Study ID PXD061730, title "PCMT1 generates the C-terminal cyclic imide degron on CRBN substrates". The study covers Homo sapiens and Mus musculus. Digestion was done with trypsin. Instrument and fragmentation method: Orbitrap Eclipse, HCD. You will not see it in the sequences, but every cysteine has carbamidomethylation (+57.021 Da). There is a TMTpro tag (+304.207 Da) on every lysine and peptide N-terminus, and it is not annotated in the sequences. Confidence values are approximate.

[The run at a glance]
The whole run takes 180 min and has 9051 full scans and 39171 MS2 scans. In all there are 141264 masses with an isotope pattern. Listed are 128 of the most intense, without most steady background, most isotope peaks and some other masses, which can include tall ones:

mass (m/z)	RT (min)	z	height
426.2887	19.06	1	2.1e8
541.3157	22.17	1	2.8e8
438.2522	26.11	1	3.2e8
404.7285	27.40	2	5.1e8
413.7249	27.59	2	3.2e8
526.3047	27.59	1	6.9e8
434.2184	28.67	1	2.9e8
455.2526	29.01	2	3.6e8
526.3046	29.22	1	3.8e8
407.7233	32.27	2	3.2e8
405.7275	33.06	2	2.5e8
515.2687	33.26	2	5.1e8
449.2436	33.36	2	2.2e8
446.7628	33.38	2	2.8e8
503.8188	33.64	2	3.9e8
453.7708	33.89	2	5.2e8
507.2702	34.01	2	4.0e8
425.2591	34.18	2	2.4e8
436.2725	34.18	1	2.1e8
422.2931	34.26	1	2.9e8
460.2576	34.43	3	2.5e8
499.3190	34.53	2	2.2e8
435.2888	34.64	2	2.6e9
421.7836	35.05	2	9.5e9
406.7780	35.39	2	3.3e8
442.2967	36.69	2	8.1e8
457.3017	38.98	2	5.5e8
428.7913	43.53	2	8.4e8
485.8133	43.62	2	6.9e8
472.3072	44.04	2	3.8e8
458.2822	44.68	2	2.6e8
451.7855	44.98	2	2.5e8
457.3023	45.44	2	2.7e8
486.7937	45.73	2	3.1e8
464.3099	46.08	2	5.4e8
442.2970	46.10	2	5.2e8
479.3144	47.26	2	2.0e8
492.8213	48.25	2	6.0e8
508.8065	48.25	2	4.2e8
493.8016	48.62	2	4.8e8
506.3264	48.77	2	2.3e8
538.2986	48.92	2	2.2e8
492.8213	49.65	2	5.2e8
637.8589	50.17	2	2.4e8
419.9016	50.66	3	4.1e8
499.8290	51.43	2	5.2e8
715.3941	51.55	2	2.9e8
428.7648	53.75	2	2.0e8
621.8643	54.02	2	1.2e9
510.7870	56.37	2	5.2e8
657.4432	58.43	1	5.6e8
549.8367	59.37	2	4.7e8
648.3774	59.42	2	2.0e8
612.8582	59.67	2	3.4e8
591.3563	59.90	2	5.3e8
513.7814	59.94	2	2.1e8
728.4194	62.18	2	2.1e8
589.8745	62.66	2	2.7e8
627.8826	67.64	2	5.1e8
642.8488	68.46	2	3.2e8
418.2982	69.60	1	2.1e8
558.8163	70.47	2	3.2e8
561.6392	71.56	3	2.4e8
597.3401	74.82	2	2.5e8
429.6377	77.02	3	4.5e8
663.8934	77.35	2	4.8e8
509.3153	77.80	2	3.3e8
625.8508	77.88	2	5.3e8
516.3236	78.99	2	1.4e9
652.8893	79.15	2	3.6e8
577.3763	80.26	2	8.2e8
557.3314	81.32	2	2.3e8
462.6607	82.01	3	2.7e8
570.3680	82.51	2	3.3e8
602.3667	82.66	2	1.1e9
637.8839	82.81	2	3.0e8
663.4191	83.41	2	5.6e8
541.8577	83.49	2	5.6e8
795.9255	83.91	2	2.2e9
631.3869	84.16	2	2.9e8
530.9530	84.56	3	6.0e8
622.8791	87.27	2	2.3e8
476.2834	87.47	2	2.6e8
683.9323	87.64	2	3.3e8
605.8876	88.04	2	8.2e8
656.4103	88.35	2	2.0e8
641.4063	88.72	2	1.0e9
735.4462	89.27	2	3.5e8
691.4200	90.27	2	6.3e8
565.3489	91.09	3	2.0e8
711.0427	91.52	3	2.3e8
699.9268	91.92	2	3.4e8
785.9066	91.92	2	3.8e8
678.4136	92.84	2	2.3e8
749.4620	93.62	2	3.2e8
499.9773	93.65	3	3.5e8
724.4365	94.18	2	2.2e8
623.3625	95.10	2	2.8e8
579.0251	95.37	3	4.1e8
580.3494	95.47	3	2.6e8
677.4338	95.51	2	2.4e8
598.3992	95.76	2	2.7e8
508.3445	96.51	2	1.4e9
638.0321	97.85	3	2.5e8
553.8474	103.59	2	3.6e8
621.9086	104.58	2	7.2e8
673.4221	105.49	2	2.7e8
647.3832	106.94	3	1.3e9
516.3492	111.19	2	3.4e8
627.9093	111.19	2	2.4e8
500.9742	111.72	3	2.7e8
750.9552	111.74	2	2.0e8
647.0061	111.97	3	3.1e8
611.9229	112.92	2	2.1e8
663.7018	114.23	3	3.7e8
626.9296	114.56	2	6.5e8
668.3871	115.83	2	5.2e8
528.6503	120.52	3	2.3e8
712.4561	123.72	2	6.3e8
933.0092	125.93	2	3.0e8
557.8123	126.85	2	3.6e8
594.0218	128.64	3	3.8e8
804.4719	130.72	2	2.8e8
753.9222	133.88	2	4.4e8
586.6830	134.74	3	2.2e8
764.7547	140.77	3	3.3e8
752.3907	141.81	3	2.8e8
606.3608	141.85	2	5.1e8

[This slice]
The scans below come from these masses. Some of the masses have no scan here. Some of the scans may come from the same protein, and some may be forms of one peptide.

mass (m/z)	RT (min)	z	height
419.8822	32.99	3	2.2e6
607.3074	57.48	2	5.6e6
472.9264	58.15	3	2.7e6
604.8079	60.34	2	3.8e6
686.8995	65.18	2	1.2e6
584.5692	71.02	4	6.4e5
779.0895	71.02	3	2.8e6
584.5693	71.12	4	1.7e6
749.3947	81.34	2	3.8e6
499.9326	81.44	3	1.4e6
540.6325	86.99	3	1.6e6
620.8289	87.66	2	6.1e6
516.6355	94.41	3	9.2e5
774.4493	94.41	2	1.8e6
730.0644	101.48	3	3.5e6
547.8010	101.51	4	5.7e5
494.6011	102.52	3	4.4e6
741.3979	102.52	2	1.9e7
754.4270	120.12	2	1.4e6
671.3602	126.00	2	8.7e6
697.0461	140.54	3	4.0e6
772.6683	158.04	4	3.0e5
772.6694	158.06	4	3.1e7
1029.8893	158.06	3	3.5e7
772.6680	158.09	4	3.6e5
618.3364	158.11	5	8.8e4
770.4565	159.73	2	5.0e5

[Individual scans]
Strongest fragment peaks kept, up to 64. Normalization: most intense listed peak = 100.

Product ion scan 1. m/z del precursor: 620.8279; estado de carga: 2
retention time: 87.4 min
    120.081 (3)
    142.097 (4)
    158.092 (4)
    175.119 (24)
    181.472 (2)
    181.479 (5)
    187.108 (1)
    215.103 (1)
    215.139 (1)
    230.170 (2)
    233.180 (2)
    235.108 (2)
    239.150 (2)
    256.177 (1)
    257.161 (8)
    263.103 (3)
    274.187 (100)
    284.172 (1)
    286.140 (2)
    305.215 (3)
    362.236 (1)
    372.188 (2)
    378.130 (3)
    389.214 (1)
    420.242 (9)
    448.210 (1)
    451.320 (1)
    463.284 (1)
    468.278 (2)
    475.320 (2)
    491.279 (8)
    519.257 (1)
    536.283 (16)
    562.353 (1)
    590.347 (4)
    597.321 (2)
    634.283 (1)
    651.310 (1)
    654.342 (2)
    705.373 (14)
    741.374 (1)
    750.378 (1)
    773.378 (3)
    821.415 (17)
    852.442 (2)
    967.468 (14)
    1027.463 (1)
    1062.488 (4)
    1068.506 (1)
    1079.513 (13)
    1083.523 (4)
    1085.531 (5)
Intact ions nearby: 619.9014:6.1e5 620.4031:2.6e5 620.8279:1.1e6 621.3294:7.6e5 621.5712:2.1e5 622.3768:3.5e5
Ranked matches:
  DAVDFDVR 0.99
Ion assignments: 120.081 is imm. F; 158.092 is y1-NH3; 175.119 is y1; 187.108 is int(VD-CO); 215.103 is int(VD); 235.108 is int(DF-CO); 256.177 is y2-H2O; 257.161 is y2-NH3; 263.103 is int(DF); 274.187 is y2; 286.140 is int(AVD); 305.215 is intact tag; 372.188 is y3-NH3; 378.130 is int(DFD); 389.214 is y3; 420.242 is b1; 463.284 is a2; 491.279 is b2; 519.257 is y4-NH3; 536.283 is y4; 562.353 is a3; 590.347 is b3; 634.283 is y5-NH3; 651.310 is y5; 705.373 is b4; 750.378 is y6; 821.415 is y7; 852.442 is b5; 967.468 is b6

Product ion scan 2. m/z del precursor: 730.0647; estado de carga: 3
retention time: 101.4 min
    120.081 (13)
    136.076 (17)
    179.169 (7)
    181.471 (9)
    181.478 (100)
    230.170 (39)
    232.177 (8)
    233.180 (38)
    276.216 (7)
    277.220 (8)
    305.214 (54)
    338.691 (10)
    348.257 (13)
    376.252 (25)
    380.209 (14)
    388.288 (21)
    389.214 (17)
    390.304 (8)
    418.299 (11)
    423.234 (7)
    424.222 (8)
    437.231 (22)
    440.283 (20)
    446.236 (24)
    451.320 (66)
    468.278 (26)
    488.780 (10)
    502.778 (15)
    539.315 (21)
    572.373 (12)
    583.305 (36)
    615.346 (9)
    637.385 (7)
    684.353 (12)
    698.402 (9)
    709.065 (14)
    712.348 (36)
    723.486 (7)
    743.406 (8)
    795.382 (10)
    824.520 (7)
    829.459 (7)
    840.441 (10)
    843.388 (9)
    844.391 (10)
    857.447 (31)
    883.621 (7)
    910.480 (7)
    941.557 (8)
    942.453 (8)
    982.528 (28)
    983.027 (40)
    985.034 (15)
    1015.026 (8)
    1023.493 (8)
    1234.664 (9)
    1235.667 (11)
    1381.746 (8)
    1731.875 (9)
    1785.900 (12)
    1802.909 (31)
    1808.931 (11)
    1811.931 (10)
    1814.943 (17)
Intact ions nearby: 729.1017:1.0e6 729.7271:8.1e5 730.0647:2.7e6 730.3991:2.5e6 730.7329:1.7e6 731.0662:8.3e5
Ranked matches:
  YDEMVESM(+15.99)KK 0.90
Ion assignments: 136.076 is imm. Y; 305.214 is intact tag; 440.283 is a1; 451.320 is y1; 468.278 is b1; 583.305 is b2; 684.353 is a3; 712.348 is b3; 843.388 is b4; 883.621 is y2; 942.453 is b5

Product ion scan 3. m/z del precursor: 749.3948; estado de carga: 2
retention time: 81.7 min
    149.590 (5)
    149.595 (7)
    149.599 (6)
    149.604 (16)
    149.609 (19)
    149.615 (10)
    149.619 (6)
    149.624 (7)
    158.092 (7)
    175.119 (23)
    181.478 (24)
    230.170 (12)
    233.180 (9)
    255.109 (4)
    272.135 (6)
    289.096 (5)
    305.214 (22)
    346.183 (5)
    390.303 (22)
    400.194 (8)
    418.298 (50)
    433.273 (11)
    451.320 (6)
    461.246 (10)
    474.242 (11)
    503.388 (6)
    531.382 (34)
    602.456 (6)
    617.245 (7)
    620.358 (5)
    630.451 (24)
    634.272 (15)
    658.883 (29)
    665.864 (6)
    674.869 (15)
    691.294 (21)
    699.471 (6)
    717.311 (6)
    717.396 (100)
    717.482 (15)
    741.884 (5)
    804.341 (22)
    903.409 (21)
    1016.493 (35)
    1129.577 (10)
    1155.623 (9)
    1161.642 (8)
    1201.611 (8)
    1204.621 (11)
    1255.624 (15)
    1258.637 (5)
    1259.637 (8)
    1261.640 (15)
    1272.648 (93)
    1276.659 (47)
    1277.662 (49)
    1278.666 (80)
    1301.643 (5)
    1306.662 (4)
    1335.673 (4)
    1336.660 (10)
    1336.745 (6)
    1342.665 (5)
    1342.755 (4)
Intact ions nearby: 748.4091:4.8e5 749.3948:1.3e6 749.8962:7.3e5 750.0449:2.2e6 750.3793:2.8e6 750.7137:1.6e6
Ranked matches:
  LLVSM(+15.99)CQGNR 0.99
Ion assignments: 158.092 is y1-NH3; 175.119 is y1; 272.135 is y2-NH3; 305.214 is intact tag; 346.183 is y3; 390.303 is a1; 418.298 is b1; 474.242 is y4; 503.388 is a2; 531.382 is b2; 602.456 is a3; 617.245 is y5-NH3; 630.451 is b3; 634.272 is y5; 699.471 is b4-H2O; 717.311 is y6-CH4SO; 717.396 is prec-CH4SO^2; 717.482 is b4; 804.341 is y7-CH4SO; 903.409 is y8-CH4SO; 1016.493 is y9-CH4SO

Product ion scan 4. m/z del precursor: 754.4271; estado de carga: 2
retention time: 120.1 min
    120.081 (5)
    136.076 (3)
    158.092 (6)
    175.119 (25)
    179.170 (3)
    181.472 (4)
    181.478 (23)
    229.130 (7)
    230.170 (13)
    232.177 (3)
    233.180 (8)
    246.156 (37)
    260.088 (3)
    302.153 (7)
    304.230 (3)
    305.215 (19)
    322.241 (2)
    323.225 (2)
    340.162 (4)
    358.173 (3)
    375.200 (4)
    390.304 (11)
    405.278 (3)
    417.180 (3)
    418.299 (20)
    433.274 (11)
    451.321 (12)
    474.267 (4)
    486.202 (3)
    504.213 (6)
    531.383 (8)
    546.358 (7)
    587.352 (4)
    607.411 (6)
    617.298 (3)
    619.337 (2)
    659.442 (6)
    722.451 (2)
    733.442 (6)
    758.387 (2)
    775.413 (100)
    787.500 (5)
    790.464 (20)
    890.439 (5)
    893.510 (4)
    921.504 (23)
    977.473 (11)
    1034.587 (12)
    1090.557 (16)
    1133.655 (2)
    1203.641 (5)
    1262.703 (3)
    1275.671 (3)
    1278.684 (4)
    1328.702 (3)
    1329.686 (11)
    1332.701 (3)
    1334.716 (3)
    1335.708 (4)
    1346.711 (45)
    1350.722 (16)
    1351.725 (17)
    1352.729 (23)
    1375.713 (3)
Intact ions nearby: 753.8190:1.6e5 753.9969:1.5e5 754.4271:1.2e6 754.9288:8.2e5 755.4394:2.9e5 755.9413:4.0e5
Ranked matches:
  LLSDGMLVEAR 0.99
Ion assignments: 158.092 is y1-NH3; 175.119 is y1; 229.130 is y2-NH3; 246.156 is y2; 260.088 is int(SDG); 302.153 is int(GML); 305.215 is intact tag; 358.173 is y3-NH3; 375.200 is y3; 390.304 is a1; 417.180 is int(DGML); 418.299 is b1; 474.267 is y4; 531.383 is b2; 587.352 is y5; 733.442 is b4; 758.387 is y7-NH3; 775.413 is y7; 790.464 is b5; 890.439 is y8; 893.510 is a6; 921.504 is b6; 977.473 is y9; 1034.587 is b7; 1090.557 is y10; 1133.655 is b8; 1262.703 is b9

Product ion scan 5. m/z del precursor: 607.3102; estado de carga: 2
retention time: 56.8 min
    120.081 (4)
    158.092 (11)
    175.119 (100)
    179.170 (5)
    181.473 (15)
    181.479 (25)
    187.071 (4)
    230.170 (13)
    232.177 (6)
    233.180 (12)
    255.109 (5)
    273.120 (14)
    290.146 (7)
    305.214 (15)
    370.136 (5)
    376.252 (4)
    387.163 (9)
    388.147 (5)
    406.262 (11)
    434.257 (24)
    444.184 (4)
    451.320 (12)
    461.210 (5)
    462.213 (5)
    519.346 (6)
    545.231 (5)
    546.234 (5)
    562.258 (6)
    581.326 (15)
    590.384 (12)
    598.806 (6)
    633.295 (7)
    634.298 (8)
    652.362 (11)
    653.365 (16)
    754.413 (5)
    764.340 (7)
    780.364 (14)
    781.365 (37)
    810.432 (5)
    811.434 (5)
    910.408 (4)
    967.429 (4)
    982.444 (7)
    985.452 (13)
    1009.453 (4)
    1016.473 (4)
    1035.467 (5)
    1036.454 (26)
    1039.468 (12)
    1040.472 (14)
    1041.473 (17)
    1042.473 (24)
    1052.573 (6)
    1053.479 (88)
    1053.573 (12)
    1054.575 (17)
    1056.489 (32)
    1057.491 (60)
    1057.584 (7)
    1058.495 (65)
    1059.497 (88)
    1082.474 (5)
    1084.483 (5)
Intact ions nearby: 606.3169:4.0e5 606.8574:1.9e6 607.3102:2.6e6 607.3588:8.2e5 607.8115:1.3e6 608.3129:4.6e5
Ranked matches:
  EFATGNDR 0.99
Ion assignments: 120.081 is imm. F; 158.092 is y1-NH3; 175.119 is y1; 273.120 is y2-NH3; 290.146 is y2; 305.214 is intact tag; 387.163 is y3-NH3; 388.147 is int(TGND); 406.262 is a1; 434.257 is b1; 444.184 is y4-NH3; 461.210 is y4; 545.231 is y5-NH3; 562.258 is y5; 581.326 is b2; 633.295 is y6; 652.362 is b3; 780.364 is y7; 810.432 is b5

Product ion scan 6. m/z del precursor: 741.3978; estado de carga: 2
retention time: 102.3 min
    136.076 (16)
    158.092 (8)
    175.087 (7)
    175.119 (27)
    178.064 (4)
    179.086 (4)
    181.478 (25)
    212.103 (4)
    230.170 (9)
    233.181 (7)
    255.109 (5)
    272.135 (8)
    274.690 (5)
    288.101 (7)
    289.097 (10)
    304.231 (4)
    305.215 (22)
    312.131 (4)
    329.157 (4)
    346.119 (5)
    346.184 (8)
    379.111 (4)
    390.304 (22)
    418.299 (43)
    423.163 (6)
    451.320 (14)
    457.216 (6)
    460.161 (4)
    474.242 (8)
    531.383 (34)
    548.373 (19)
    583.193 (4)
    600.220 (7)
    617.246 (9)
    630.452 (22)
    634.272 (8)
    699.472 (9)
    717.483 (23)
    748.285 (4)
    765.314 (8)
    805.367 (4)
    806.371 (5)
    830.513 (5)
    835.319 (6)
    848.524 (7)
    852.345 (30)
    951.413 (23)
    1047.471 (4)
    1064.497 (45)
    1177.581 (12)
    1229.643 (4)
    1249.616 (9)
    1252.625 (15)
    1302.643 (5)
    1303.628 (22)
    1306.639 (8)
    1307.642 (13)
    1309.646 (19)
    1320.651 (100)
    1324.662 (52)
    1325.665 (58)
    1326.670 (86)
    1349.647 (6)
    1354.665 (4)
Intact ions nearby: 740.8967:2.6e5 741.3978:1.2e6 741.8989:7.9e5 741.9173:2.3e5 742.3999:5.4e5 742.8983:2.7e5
Against scan 3, this peptide measures about 15.99 Da lighter. The peaks in common include that scan's b1, b2, b3, b4, y1, y3, y4 and y5.
Ranked matches:
  LLVSMCQGNR 0.99
Ion assignments: 158.092 is y1-NH3; 175.119 is y1; 272.135 is y2-NH3; 305.215 is intact tag; 329.157 is y3-NH3; 346.119 is int(CQG); 346.184 is y3; 379.111 is int(SMC); 390.304 is a1; 418.299 is b1; 457.216 is y4-NH3; 460.161 is int(CQGN); 474.242 is y4; 531.383 is b2; 617.246 is y5-NH3; 630.452 is b3; 634.272 is y5; 699.472 is b4-H2O; 717.483 is b4; 748.285 is y6-NH3; 765.314 is y6; 830.513 is b5-H2O; 835.319 is y7-NH3; 848.524 is b5; 852.345 is y7; 951.413 is y8; 1047.471 is y9-NH3; 1064.497 is y9

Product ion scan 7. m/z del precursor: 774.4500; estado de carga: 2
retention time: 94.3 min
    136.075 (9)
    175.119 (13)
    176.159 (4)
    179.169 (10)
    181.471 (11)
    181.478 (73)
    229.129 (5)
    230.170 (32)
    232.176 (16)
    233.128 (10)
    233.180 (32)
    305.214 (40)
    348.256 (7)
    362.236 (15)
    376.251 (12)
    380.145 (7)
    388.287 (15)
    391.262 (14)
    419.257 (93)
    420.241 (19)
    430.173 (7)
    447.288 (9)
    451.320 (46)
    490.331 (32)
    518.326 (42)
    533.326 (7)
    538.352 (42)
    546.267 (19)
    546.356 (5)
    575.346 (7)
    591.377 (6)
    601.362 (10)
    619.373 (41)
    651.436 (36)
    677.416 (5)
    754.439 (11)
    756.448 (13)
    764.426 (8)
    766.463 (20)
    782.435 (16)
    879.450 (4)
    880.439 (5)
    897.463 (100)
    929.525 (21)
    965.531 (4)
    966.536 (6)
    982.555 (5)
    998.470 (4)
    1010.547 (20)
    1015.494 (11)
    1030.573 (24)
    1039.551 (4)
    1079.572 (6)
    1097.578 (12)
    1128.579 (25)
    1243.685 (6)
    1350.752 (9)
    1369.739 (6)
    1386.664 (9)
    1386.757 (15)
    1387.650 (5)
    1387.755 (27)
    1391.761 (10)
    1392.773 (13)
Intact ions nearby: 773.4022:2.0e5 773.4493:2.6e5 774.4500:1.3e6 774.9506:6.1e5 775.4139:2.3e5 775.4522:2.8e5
Ranked matches:
  NVTYDLSK 0.99
Ion assignments: 136.075 is imm. Y; 305.214 is intact tag; 380.145 is int(TYD); 391.262 is a1; 419.257 is b1; 451.320 is y1; 490.331 is a2; 518.326 is b2; 538.352 is y2; 591.377 is a3; 601.362 is b3-H2O; 619.373 is b3; 651.436 is y3; 754.439 is a4; 764.426 is b4-H2O; 766.463 is y4; 782.435 is b4; 879.450 is b5-H2O; 880.439 is b5-NH3; 897.463 is b5; 929.525 is y5; 982.555 is a6; 1010.547 is b6; 1030.573 is y6; 1079.572 is b7-H2O; 1097.578 is b7

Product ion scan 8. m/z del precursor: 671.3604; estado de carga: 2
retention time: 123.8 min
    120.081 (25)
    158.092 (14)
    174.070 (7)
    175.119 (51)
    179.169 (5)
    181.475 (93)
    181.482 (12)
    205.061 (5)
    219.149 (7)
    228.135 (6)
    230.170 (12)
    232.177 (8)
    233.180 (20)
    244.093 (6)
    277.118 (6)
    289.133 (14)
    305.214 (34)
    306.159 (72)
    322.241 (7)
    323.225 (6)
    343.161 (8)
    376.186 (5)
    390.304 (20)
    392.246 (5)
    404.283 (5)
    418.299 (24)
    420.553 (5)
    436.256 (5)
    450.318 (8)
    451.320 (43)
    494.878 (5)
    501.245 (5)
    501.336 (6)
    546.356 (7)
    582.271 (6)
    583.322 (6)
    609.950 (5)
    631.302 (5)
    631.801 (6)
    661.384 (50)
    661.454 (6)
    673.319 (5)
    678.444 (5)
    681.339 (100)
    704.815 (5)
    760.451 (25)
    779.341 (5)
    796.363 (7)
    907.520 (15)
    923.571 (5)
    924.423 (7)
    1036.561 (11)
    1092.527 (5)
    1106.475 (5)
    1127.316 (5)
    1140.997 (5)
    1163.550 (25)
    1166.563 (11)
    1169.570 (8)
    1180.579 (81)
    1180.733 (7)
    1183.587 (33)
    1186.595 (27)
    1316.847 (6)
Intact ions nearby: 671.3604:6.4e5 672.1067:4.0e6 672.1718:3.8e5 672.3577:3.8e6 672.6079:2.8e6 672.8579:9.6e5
Ranked matches:
  LQDVFEMR 0.99
Ion assignments: 120.081 is imm. F; 158.092 is y1-NH3; 175.119 is y1; 244.093 is int(QD); 277.118 is int(FE); 289.133 is y2-NH3; 305.214 is intact tag; 306.159 is y2; 343.161 is int(QDV); 376.186 is int(VFE); 390.304 is a1; 418.299 is b1; 546.356 is b2; 582.271 is y4; 661.384 is b3; 681.339 is y5; 760.451 is b4; 779.341 is y6-NH3; 796.363 is y6; 907.520 is b5; 924.423 is y7; 1036.561 is b6

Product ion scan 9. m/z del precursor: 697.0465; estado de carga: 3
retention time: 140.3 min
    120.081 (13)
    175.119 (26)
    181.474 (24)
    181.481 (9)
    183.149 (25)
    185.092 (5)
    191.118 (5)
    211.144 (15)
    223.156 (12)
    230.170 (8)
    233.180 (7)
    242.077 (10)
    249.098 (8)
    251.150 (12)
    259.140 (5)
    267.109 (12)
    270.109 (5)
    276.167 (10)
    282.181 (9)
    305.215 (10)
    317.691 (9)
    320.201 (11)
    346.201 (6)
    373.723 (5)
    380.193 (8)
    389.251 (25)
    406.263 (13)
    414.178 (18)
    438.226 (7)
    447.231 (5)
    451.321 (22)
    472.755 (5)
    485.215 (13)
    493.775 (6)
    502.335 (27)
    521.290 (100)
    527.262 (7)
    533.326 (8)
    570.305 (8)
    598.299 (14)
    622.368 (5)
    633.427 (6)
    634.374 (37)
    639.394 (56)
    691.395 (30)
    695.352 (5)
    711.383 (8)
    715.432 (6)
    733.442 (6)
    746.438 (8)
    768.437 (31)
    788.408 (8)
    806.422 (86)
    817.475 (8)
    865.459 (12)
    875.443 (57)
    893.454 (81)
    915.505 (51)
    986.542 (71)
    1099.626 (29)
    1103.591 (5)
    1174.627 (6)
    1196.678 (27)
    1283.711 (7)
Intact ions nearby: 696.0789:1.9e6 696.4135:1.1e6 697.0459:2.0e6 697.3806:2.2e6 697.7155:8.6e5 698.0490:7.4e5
Ranked matches:
  TDLGDSPLAFEHILTR 0.99
Ion assignments: 120.081 is imm. F; 175.119 is y1; 183.149 is int(PL-CO); 185.092 is int(SP); 211.144 is int(PL); 223.156 is int(HI-CO); 249.098 is int(EH-H2O); 251.150 is int(HI); 259.140 is y2-NH3; 267.109 is int(EH); 276.167 is y2; 282.181 is int(PLA); 305.215 is intact tag; 320.201 is y5^2; 380.193 is int(EHI); 389.251 is y3; 406.263 is b1; 414.178 is int(FEH); 485.215 is int(AFEH); 493.775 is y8^2; 502.335 is y4; 521.290 is b2; 527.262 is int(FEHI); 622.368 is y5-NH3; 634.374 is b3; 639.394 is y5; 691.395 is b4; 695.352 is int(PLAFEH); 768.437 is y6; 788.408 is b5-H2O; 806.422 is b5; 865.459 is a6; 875.443 is b6-H2O; 893.454 is b6; 915.505 is y7; 986.542 is y8; 1099.626 is y9; 1103.591 is b8; 1174.627 is b9; 1196.678 is y10; 1283.711 is y11

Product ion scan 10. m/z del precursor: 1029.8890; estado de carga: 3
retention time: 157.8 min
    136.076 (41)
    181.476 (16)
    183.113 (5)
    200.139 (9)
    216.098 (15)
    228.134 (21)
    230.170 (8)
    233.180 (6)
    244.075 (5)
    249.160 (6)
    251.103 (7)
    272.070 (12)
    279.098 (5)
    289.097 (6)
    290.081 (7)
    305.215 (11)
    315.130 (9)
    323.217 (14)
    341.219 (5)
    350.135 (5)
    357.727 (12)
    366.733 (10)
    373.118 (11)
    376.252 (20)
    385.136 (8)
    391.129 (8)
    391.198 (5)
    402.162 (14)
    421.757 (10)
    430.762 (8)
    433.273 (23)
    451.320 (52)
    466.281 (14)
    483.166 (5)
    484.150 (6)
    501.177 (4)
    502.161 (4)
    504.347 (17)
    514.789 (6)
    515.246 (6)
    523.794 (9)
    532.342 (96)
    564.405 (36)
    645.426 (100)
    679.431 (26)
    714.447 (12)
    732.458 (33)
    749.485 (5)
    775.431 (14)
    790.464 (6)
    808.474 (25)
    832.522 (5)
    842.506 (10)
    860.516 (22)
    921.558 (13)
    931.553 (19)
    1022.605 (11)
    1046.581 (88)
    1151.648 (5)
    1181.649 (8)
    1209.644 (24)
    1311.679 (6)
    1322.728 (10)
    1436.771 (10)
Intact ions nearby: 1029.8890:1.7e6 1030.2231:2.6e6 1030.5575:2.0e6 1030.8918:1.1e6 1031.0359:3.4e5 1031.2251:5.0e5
Ranked matches:
  AGVLSQADYLNLVQCETLEDLK 0.99
Ion assignments: 136.076 is imm. Y; 200.139 is int(LN-CO); 216.098 is int(SQ); 228.134 is int(LN); 251.103 is int(DY-CO); 272.070 is int(CE-H2O); 279.098 is int(DY); 289.097 is int(QC); 290.081 is int(CE); 305.215 is intact tag; 315.130 is int(QAD); 341.219 is int(LNL); 350.135 is int(ADY); 373.118 is int(CET-H2O); 376.252 is b1; 391.129 is int(CET); 391.198 is int(YLN); 402.162 is int(SQAD); 433.273 is b2; 451.320 is y1; 504.347 is a3; 532.342 is b3; 564.405 is y2; 645.426 is b4; 679.431 is y3; 714.447 is b5-H2O; 732.458 is b5; 790.464 is y4-H2O; 808.474 is y4; 832.522 is a6; 842.506 is b6-H2O; 860.516 is b6; 921.558 is y5; 931.553 is b7; 1022.605 is y6; 1046.581 is b8; 1151.648 is y7; 1181.649 is a9; 1209.644 is b9; 1311.679 is y8; 1322.728 is b10; 1436.771 is b11

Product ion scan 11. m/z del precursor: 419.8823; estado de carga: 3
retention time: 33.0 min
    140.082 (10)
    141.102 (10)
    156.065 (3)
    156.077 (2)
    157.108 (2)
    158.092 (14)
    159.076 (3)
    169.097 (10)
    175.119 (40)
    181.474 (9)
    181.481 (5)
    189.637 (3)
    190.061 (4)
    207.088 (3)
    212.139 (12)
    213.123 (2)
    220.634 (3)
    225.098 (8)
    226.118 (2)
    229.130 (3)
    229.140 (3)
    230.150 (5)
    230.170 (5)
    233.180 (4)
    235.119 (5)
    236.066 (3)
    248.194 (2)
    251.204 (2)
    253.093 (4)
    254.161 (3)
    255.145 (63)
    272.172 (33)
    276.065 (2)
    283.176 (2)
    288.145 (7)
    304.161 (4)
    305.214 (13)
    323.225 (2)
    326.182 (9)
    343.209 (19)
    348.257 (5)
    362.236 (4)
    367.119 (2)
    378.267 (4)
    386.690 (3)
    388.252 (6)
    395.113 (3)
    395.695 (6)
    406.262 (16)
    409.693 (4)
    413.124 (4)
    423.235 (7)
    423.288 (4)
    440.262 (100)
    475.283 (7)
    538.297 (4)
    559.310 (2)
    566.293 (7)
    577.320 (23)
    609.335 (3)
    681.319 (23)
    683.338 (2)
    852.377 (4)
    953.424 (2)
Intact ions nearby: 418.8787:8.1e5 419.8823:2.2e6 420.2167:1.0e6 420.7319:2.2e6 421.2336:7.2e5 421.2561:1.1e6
Ranked matches:
  TCDHPAPR 0.99
Ion assignments: 141.102 is int(PA-CO); 157.108 is y1-H2O; 158.092 is y1-NH3; 169.097 is int(PA); 175.119 is y1; 220.634 is y4^2; 225.098 is int(DH-CO); 235.119 is int(HP); 253.093 is int(DH); 254.161 is y2-H2O; 255.145 is y2-NH3; 272.172 is y2; 276.065 is int(CD); 305.214 is intact tag; 326.182 is y3-NH3; 343.209 is y3; 378.267 is a1; 406.262 is b1; 409.693 is b4^2; 413.124 is int(CDH); 423.235 is y4-NH3; 440.262 is y4; 538.297 is a2; 566.293 is b2; 577.320 is y5; 681.319 is b3; 852.377 is y7

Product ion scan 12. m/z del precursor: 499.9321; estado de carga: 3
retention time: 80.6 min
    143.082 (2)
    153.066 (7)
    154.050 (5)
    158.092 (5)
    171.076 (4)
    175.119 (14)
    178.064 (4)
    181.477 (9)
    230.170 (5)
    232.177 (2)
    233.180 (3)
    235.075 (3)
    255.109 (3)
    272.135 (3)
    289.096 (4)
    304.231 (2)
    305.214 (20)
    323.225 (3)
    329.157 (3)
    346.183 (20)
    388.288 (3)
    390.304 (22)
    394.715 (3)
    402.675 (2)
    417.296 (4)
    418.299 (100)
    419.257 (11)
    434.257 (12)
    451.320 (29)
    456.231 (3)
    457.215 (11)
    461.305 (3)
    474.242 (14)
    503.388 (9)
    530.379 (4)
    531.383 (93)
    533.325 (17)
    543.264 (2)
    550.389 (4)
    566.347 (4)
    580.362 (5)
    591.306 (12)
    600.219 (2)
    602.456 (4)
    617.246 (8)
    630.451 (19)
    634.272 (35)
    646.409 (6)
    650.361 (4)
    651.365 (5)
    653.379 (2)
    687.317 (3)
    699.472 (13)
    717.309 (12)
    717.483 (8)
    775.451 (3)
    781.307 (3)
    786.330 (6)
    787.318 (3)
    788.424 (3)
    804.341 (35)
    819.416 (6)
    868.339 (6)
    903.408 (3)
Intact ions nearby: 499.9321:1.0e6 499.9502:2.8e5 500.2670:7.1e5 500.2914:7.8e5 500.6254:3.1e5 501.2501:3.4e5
Same neutral mass as scan 3, in a different charge state. The peaks in common include that scan's b1, b2, b3, b4, y1, y3, y4 and y5.
Ranked matches:
  LLVSM(+15.99)CQGNR 0.99
Ion assignments: 158.092 is y1-NH3; 175.119 is y1; 235.075 is int(SM(+15.99)); 272.135 is y2-NH3; 289.096 is int(CQ); 305.214 is intact tag; 329.157 is y3-NH3; 346.183 is y3; 390.304 is a1; 418.299 is b1; 456.231 is y4-H2O; 457.215 is y4-NH3; 474.242 is y4; 503.388 is a2; 531.383 is b2; 602.456 is a3; 617.246 is y5-NH3; 630.451 is b3; 634.272 is y5; 699.472 is b4-H2O; 717.309 is y6-CH4SO; 717.483 is b4; 781.307 is y6; 804.341 is y7-CH4SO; 868.339 is y7; 903.408 is y8-CH4SO

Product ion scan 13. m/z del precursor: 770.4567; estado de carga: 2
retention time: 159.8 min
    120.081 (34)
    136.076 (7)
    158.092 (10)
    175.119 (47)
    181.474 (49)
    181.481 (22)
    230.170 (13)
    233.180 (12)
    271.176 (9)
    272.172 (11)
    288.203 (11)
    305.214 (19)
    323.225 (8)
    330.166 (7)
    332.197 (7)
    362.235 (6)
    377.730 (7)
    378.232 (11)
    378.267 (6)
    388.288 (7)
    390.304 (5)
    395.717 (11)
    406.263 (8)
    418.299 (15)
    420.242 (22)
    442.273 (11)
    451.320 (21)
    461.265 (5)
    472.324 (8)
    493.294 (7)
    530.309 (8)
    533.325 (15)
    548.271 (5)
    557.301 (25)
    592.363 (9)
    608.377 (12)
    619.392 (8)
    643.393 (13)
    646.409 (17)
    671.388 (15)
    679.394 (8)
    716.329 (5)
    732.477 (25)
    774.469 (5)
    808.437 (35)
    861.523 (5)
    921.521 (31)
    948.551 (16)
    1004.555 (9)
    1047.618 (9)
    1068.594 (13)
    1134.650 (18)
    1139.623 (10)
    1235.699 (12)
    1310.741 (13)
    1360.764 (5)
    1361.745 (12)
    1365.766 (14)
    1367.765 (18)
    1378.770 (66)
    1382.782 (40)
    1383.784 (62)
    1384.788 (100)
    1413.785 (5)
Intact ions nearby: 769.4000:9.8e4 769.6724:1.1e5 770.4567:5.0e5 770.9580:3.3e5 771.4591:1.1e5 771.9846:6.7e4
Ranked matches:
  TSVSELFAILR 0.99
Ion assignments: 120.081 is imm. F; 158.092 is y1-NH3; 175.119 is y1; 271.176 is y2-NH3; 288.203 is y2; 305.214 is intact tag; 330.166 is int(SEL); 332.197 is int(LFA); 378.267 is a1; 406.263 is b1; 472.324 is y4; 493.294 is b2; 592.363 is b3; 619.392 is y5; 679.394 is b4; 732.477 is y6; 808.437 is b5; 861.523 is y7; 921.521 is b6; 948.551 is y8; 1047.618 is y9; 1068.594 is b7; 1134.650 is y10; 1139.623 is b8

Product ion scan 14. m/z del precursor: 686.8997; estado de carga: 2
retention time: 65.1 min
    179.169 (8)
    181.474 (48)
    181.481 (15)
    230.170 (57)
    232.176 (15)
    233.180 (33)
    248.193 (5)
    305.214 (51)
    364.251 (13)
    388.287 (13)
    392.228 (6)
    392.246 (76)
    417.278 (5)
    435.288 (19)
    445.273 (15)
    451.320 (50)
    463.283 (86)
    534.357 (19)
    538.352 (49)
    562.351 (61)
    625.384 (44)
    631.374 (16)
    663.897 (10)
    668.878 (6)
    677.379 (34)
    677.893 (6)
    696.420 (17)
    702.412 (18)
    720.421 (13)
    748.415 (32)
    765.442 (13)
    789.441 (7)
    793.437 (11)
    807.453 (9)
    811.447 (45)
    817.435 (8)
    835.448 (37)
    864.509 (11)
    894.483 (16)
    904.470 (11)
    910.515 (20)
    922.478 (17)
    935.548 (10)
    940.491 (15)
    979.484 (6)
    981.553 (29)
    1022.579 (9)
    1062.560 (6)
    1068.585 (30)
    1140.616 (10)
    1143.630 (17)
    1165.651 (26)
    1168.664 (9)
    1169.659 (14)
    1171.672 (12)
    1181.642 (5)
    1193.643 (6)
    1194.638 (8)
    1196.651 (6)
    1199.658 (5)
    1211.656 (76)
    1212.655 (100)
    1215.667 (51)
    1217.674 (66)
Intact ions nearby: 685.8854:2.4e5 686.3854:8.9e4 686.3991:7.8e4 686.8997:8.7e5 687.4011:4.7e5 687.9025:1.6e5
Ranked matches:
  SQEVSSK 0.75
Ion assignments: 305.214 is intact tag; 364.251 is a1; 392.246 is b1; 451.320 is y1; 538.352 is y2; 625.384 is y3; 677.893 is prec-H2O^2; 720.421 is a4; 748.415 is b4; 807.453 is a5; 817.435 is b5-H2O; 835.448 is b5; 894.483 is a6; 904.470 is b6-H2O; 922.478 is b6; 981.553 is y6

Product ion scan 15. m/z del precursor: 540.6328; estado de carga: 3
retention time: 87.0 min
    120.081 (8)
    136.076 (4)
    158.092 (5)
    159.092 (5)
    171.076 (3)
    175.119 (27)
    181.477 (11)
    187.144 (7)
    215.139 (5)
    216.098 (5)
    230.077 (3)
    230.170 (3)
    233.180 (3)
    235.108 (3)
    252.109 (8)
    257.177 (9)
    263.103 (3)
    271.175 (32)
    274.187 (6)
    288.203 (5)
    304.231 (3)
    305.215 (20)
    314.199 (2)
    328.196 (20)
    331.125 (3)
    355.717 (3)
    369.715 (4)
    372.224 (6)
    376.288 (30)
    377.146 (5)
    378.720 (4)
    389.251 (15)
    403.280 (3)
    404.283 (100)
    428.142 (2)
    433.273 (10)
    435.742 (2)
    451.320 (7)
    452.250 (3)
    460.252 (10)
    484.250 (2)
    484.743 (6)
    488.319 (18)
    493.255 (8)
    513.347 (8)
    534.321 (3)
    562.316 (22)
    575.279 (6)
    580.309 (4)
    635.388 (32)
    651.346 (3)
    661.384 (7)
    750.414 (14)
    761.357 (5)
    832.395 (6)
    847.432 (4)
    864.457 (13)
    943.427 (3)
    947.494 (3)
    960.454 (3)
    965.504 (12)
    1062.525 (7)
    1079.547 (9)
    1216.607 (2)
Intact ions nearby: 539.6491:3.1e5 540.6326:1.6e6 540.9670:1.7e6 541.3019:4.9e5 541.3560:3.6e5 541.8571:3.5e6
Ranked matches:
  VHNTNDFVTLR 0.99
Ion assignments: 120.081 is imm. F; 158.092 is y1-NH3; 175.119 is y1; 187.144 is int(TL-CO); 215.139 is int(TL); 216.098 is int(NT); 230.077 is int(ND); 235.108 is int(DF-CO); 252.109 is int(HN); 263.103 is int(DF); 271.175 is b2^2; 288.203 is y2; 305.215 is intact tag; 328.196 is b3^2; 331.125 is int(TND); 369.715 is b4-H2O^2; 372.224 is y3-NH3; 376.288 is a1; 377.146 is int(NDF); 378.720 is b4^2; 389.251 is y3; 404.283 is b1; 435.742 is b5^2; 484.250 is b6-H2O^2; 484.743 is b6-NH3^2; 488.319 is y4; 493.255 is b6^2; 513.347 is a2; 635.388 is y5; 750.414 is y6; 847.432 is y7-NH3; 864.457 is y7; 947.494 is y8-H2O; 965.504 is y8; 1062.525 is y9-NH3; 1079.547 is y9; 1216.607 is y10

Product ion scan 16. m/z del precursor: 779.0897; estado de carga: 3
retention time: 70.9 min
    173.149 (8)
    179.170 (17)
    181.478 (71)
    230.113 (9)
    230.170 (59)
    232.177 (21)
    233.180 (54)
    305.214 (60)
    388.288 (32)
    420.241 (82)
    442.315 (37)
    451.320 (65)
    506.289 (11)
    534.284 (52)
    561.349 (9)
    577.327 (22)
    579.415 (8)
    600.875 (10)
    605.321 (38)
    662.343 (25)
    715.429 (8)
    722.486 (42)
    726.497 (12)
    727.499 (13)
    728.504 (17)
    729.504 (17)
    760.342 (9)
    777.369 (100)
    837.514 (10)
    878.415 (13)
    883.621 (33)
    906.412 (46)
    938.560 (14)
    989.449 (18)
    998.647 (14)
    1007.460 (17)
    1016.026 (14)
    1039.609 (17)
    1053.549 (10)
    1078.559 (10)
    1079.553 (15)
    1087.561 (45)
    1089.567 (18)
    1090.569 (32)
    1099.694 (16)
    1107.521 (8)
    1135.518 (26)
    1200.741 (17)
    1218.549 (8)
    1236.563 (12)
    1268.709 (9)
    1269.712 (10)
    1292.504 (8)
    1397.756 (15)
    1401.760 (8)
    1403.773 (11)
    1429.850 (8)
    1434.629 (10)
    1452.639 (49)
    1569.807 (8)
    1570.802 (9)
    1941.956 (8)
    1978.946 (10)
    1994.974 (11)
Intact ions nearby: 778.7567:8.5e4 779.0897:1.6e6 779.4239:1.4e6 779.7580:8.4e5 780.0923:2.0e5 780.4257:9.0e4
Ranked matches:
  DNAGDETQTTDKK 0.99
Ion assignments: 230.113 is int(TQ); 305.214 is intact tag; 420.241 is b1; 442.315 is y2^2; 451.320 is y1; 506.289 is a2; 534.284 is b2; 577.327 is a3; 600.875 is y5^2; 605.321 is b3; 662.343 is b4; 715.429 is y7^2; 760.342 is b5-NH3; 777.369 is b5; 878.415 is a6; 883.621 is y2; 906.412 is b6; 989.449 is b7-H2O; 998.647 is y3; 1007.460 is b7; 1099.694 is y4; 1107.521 is a8; 1135.518 is b8; 1200.741 is y5; 1218.549 is b9-H2O; 1236.563 is b9; 1429.850 is y7; 1434.629 is b11-H2O; 1452.639 is b11

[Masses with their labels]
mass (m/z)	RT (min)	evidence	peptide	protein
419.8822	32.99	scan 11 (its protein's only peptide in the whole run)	TCDHPAPR	Cfp (rests on one peptide)
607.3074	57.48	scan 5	EFATGNDR	Ywhae
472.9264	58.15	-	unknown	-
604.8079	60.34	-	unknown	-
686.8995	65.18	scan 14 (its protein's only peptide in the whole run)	SQEVSSK (uncertain)	CDK12 (or a close relative), if the peptide is right (rests on one peptide)
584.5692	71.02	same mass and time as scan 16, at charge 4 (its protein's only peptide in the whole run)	DNAGDETQTTDKK	Pdpn (rests on one peptide)
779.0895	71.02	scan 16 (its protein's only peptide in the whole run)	DNAGDETQTTDKK	Pdpn (rests on one peptide)
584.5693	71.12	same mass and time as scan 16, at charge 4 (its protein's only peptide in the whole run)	DNAGDETQTTDKK	Pdpn (rests on one peptide)
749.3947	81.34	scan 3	LLVSM(+15.99)CQGNR	Anxa7
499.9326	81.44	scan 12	LLVSM(+15.99)CQGNR	Anxa7
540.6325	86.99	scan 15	VHNTNDFVTLR	Sorl1
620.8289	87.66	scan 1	DAVDFDVR	Arfgef1
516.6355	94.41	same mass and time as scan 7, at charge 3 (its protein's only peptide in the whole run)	NVTYDLSK	Zcchc8 (rests on one peptide)
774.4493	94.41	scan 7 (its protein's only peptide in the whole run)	NVTYDLSK	Zcchc8 (rests on one peptide)
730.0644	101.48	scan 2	YDEMVESM(+15.99)KK	Ywhae
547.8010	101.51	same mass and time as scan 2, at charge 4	YDEMVESM(+15.99)KK	Ywhae
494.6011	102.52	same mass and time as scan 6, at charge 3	LLVSMCQGNR	Anxa7
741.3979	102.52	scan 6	LLVSMCQGNR	Anxa7
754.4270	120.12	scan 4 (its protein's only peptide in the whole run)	LLSDGMLVEAR	Hdac11 (rests on one peptide)
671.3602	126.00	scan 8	LQDVFEMR	Brd4 (or a close relative)
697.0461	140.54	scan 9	TDLGDSPLAFEHILTR	Sorl1
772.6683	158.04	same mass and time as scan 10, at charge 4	AGVLSQADYLNLVQCETLEDLK	Atp6v0d1
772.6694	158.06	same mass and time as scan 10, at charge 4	AGVLSQADYLNLVQCETLEDLK	Atp6v0d1
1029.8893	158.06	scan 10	AGVLSQADYLNLVQCETLEDLK	Atp6v0d1
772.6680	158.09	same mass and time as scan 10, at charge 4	AGVLSQADYLNLVQCETLEDLK	Atp6v0d1
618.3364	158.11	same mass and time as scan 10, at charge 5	AGVLSQADYLNLVQCETLEDLK	Atp6v0d1
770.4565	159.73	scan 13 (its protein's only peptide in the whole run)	TSVSELFAILR	Clip4 (rests on one peptide)

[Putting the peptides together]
- Scans 2 and 5: 2 peptides of 14-3-3 protein epsilon (Ywhae, P62259). These scans cover residues 20-29 and 134-141 of its 255 residues.
- Scans 9 and 15: 2 peptides of Sortilin-related receptor (Sorl1, O88307). These scans cover residues 1635-1645 and 1825-1840 of its 2215 residues.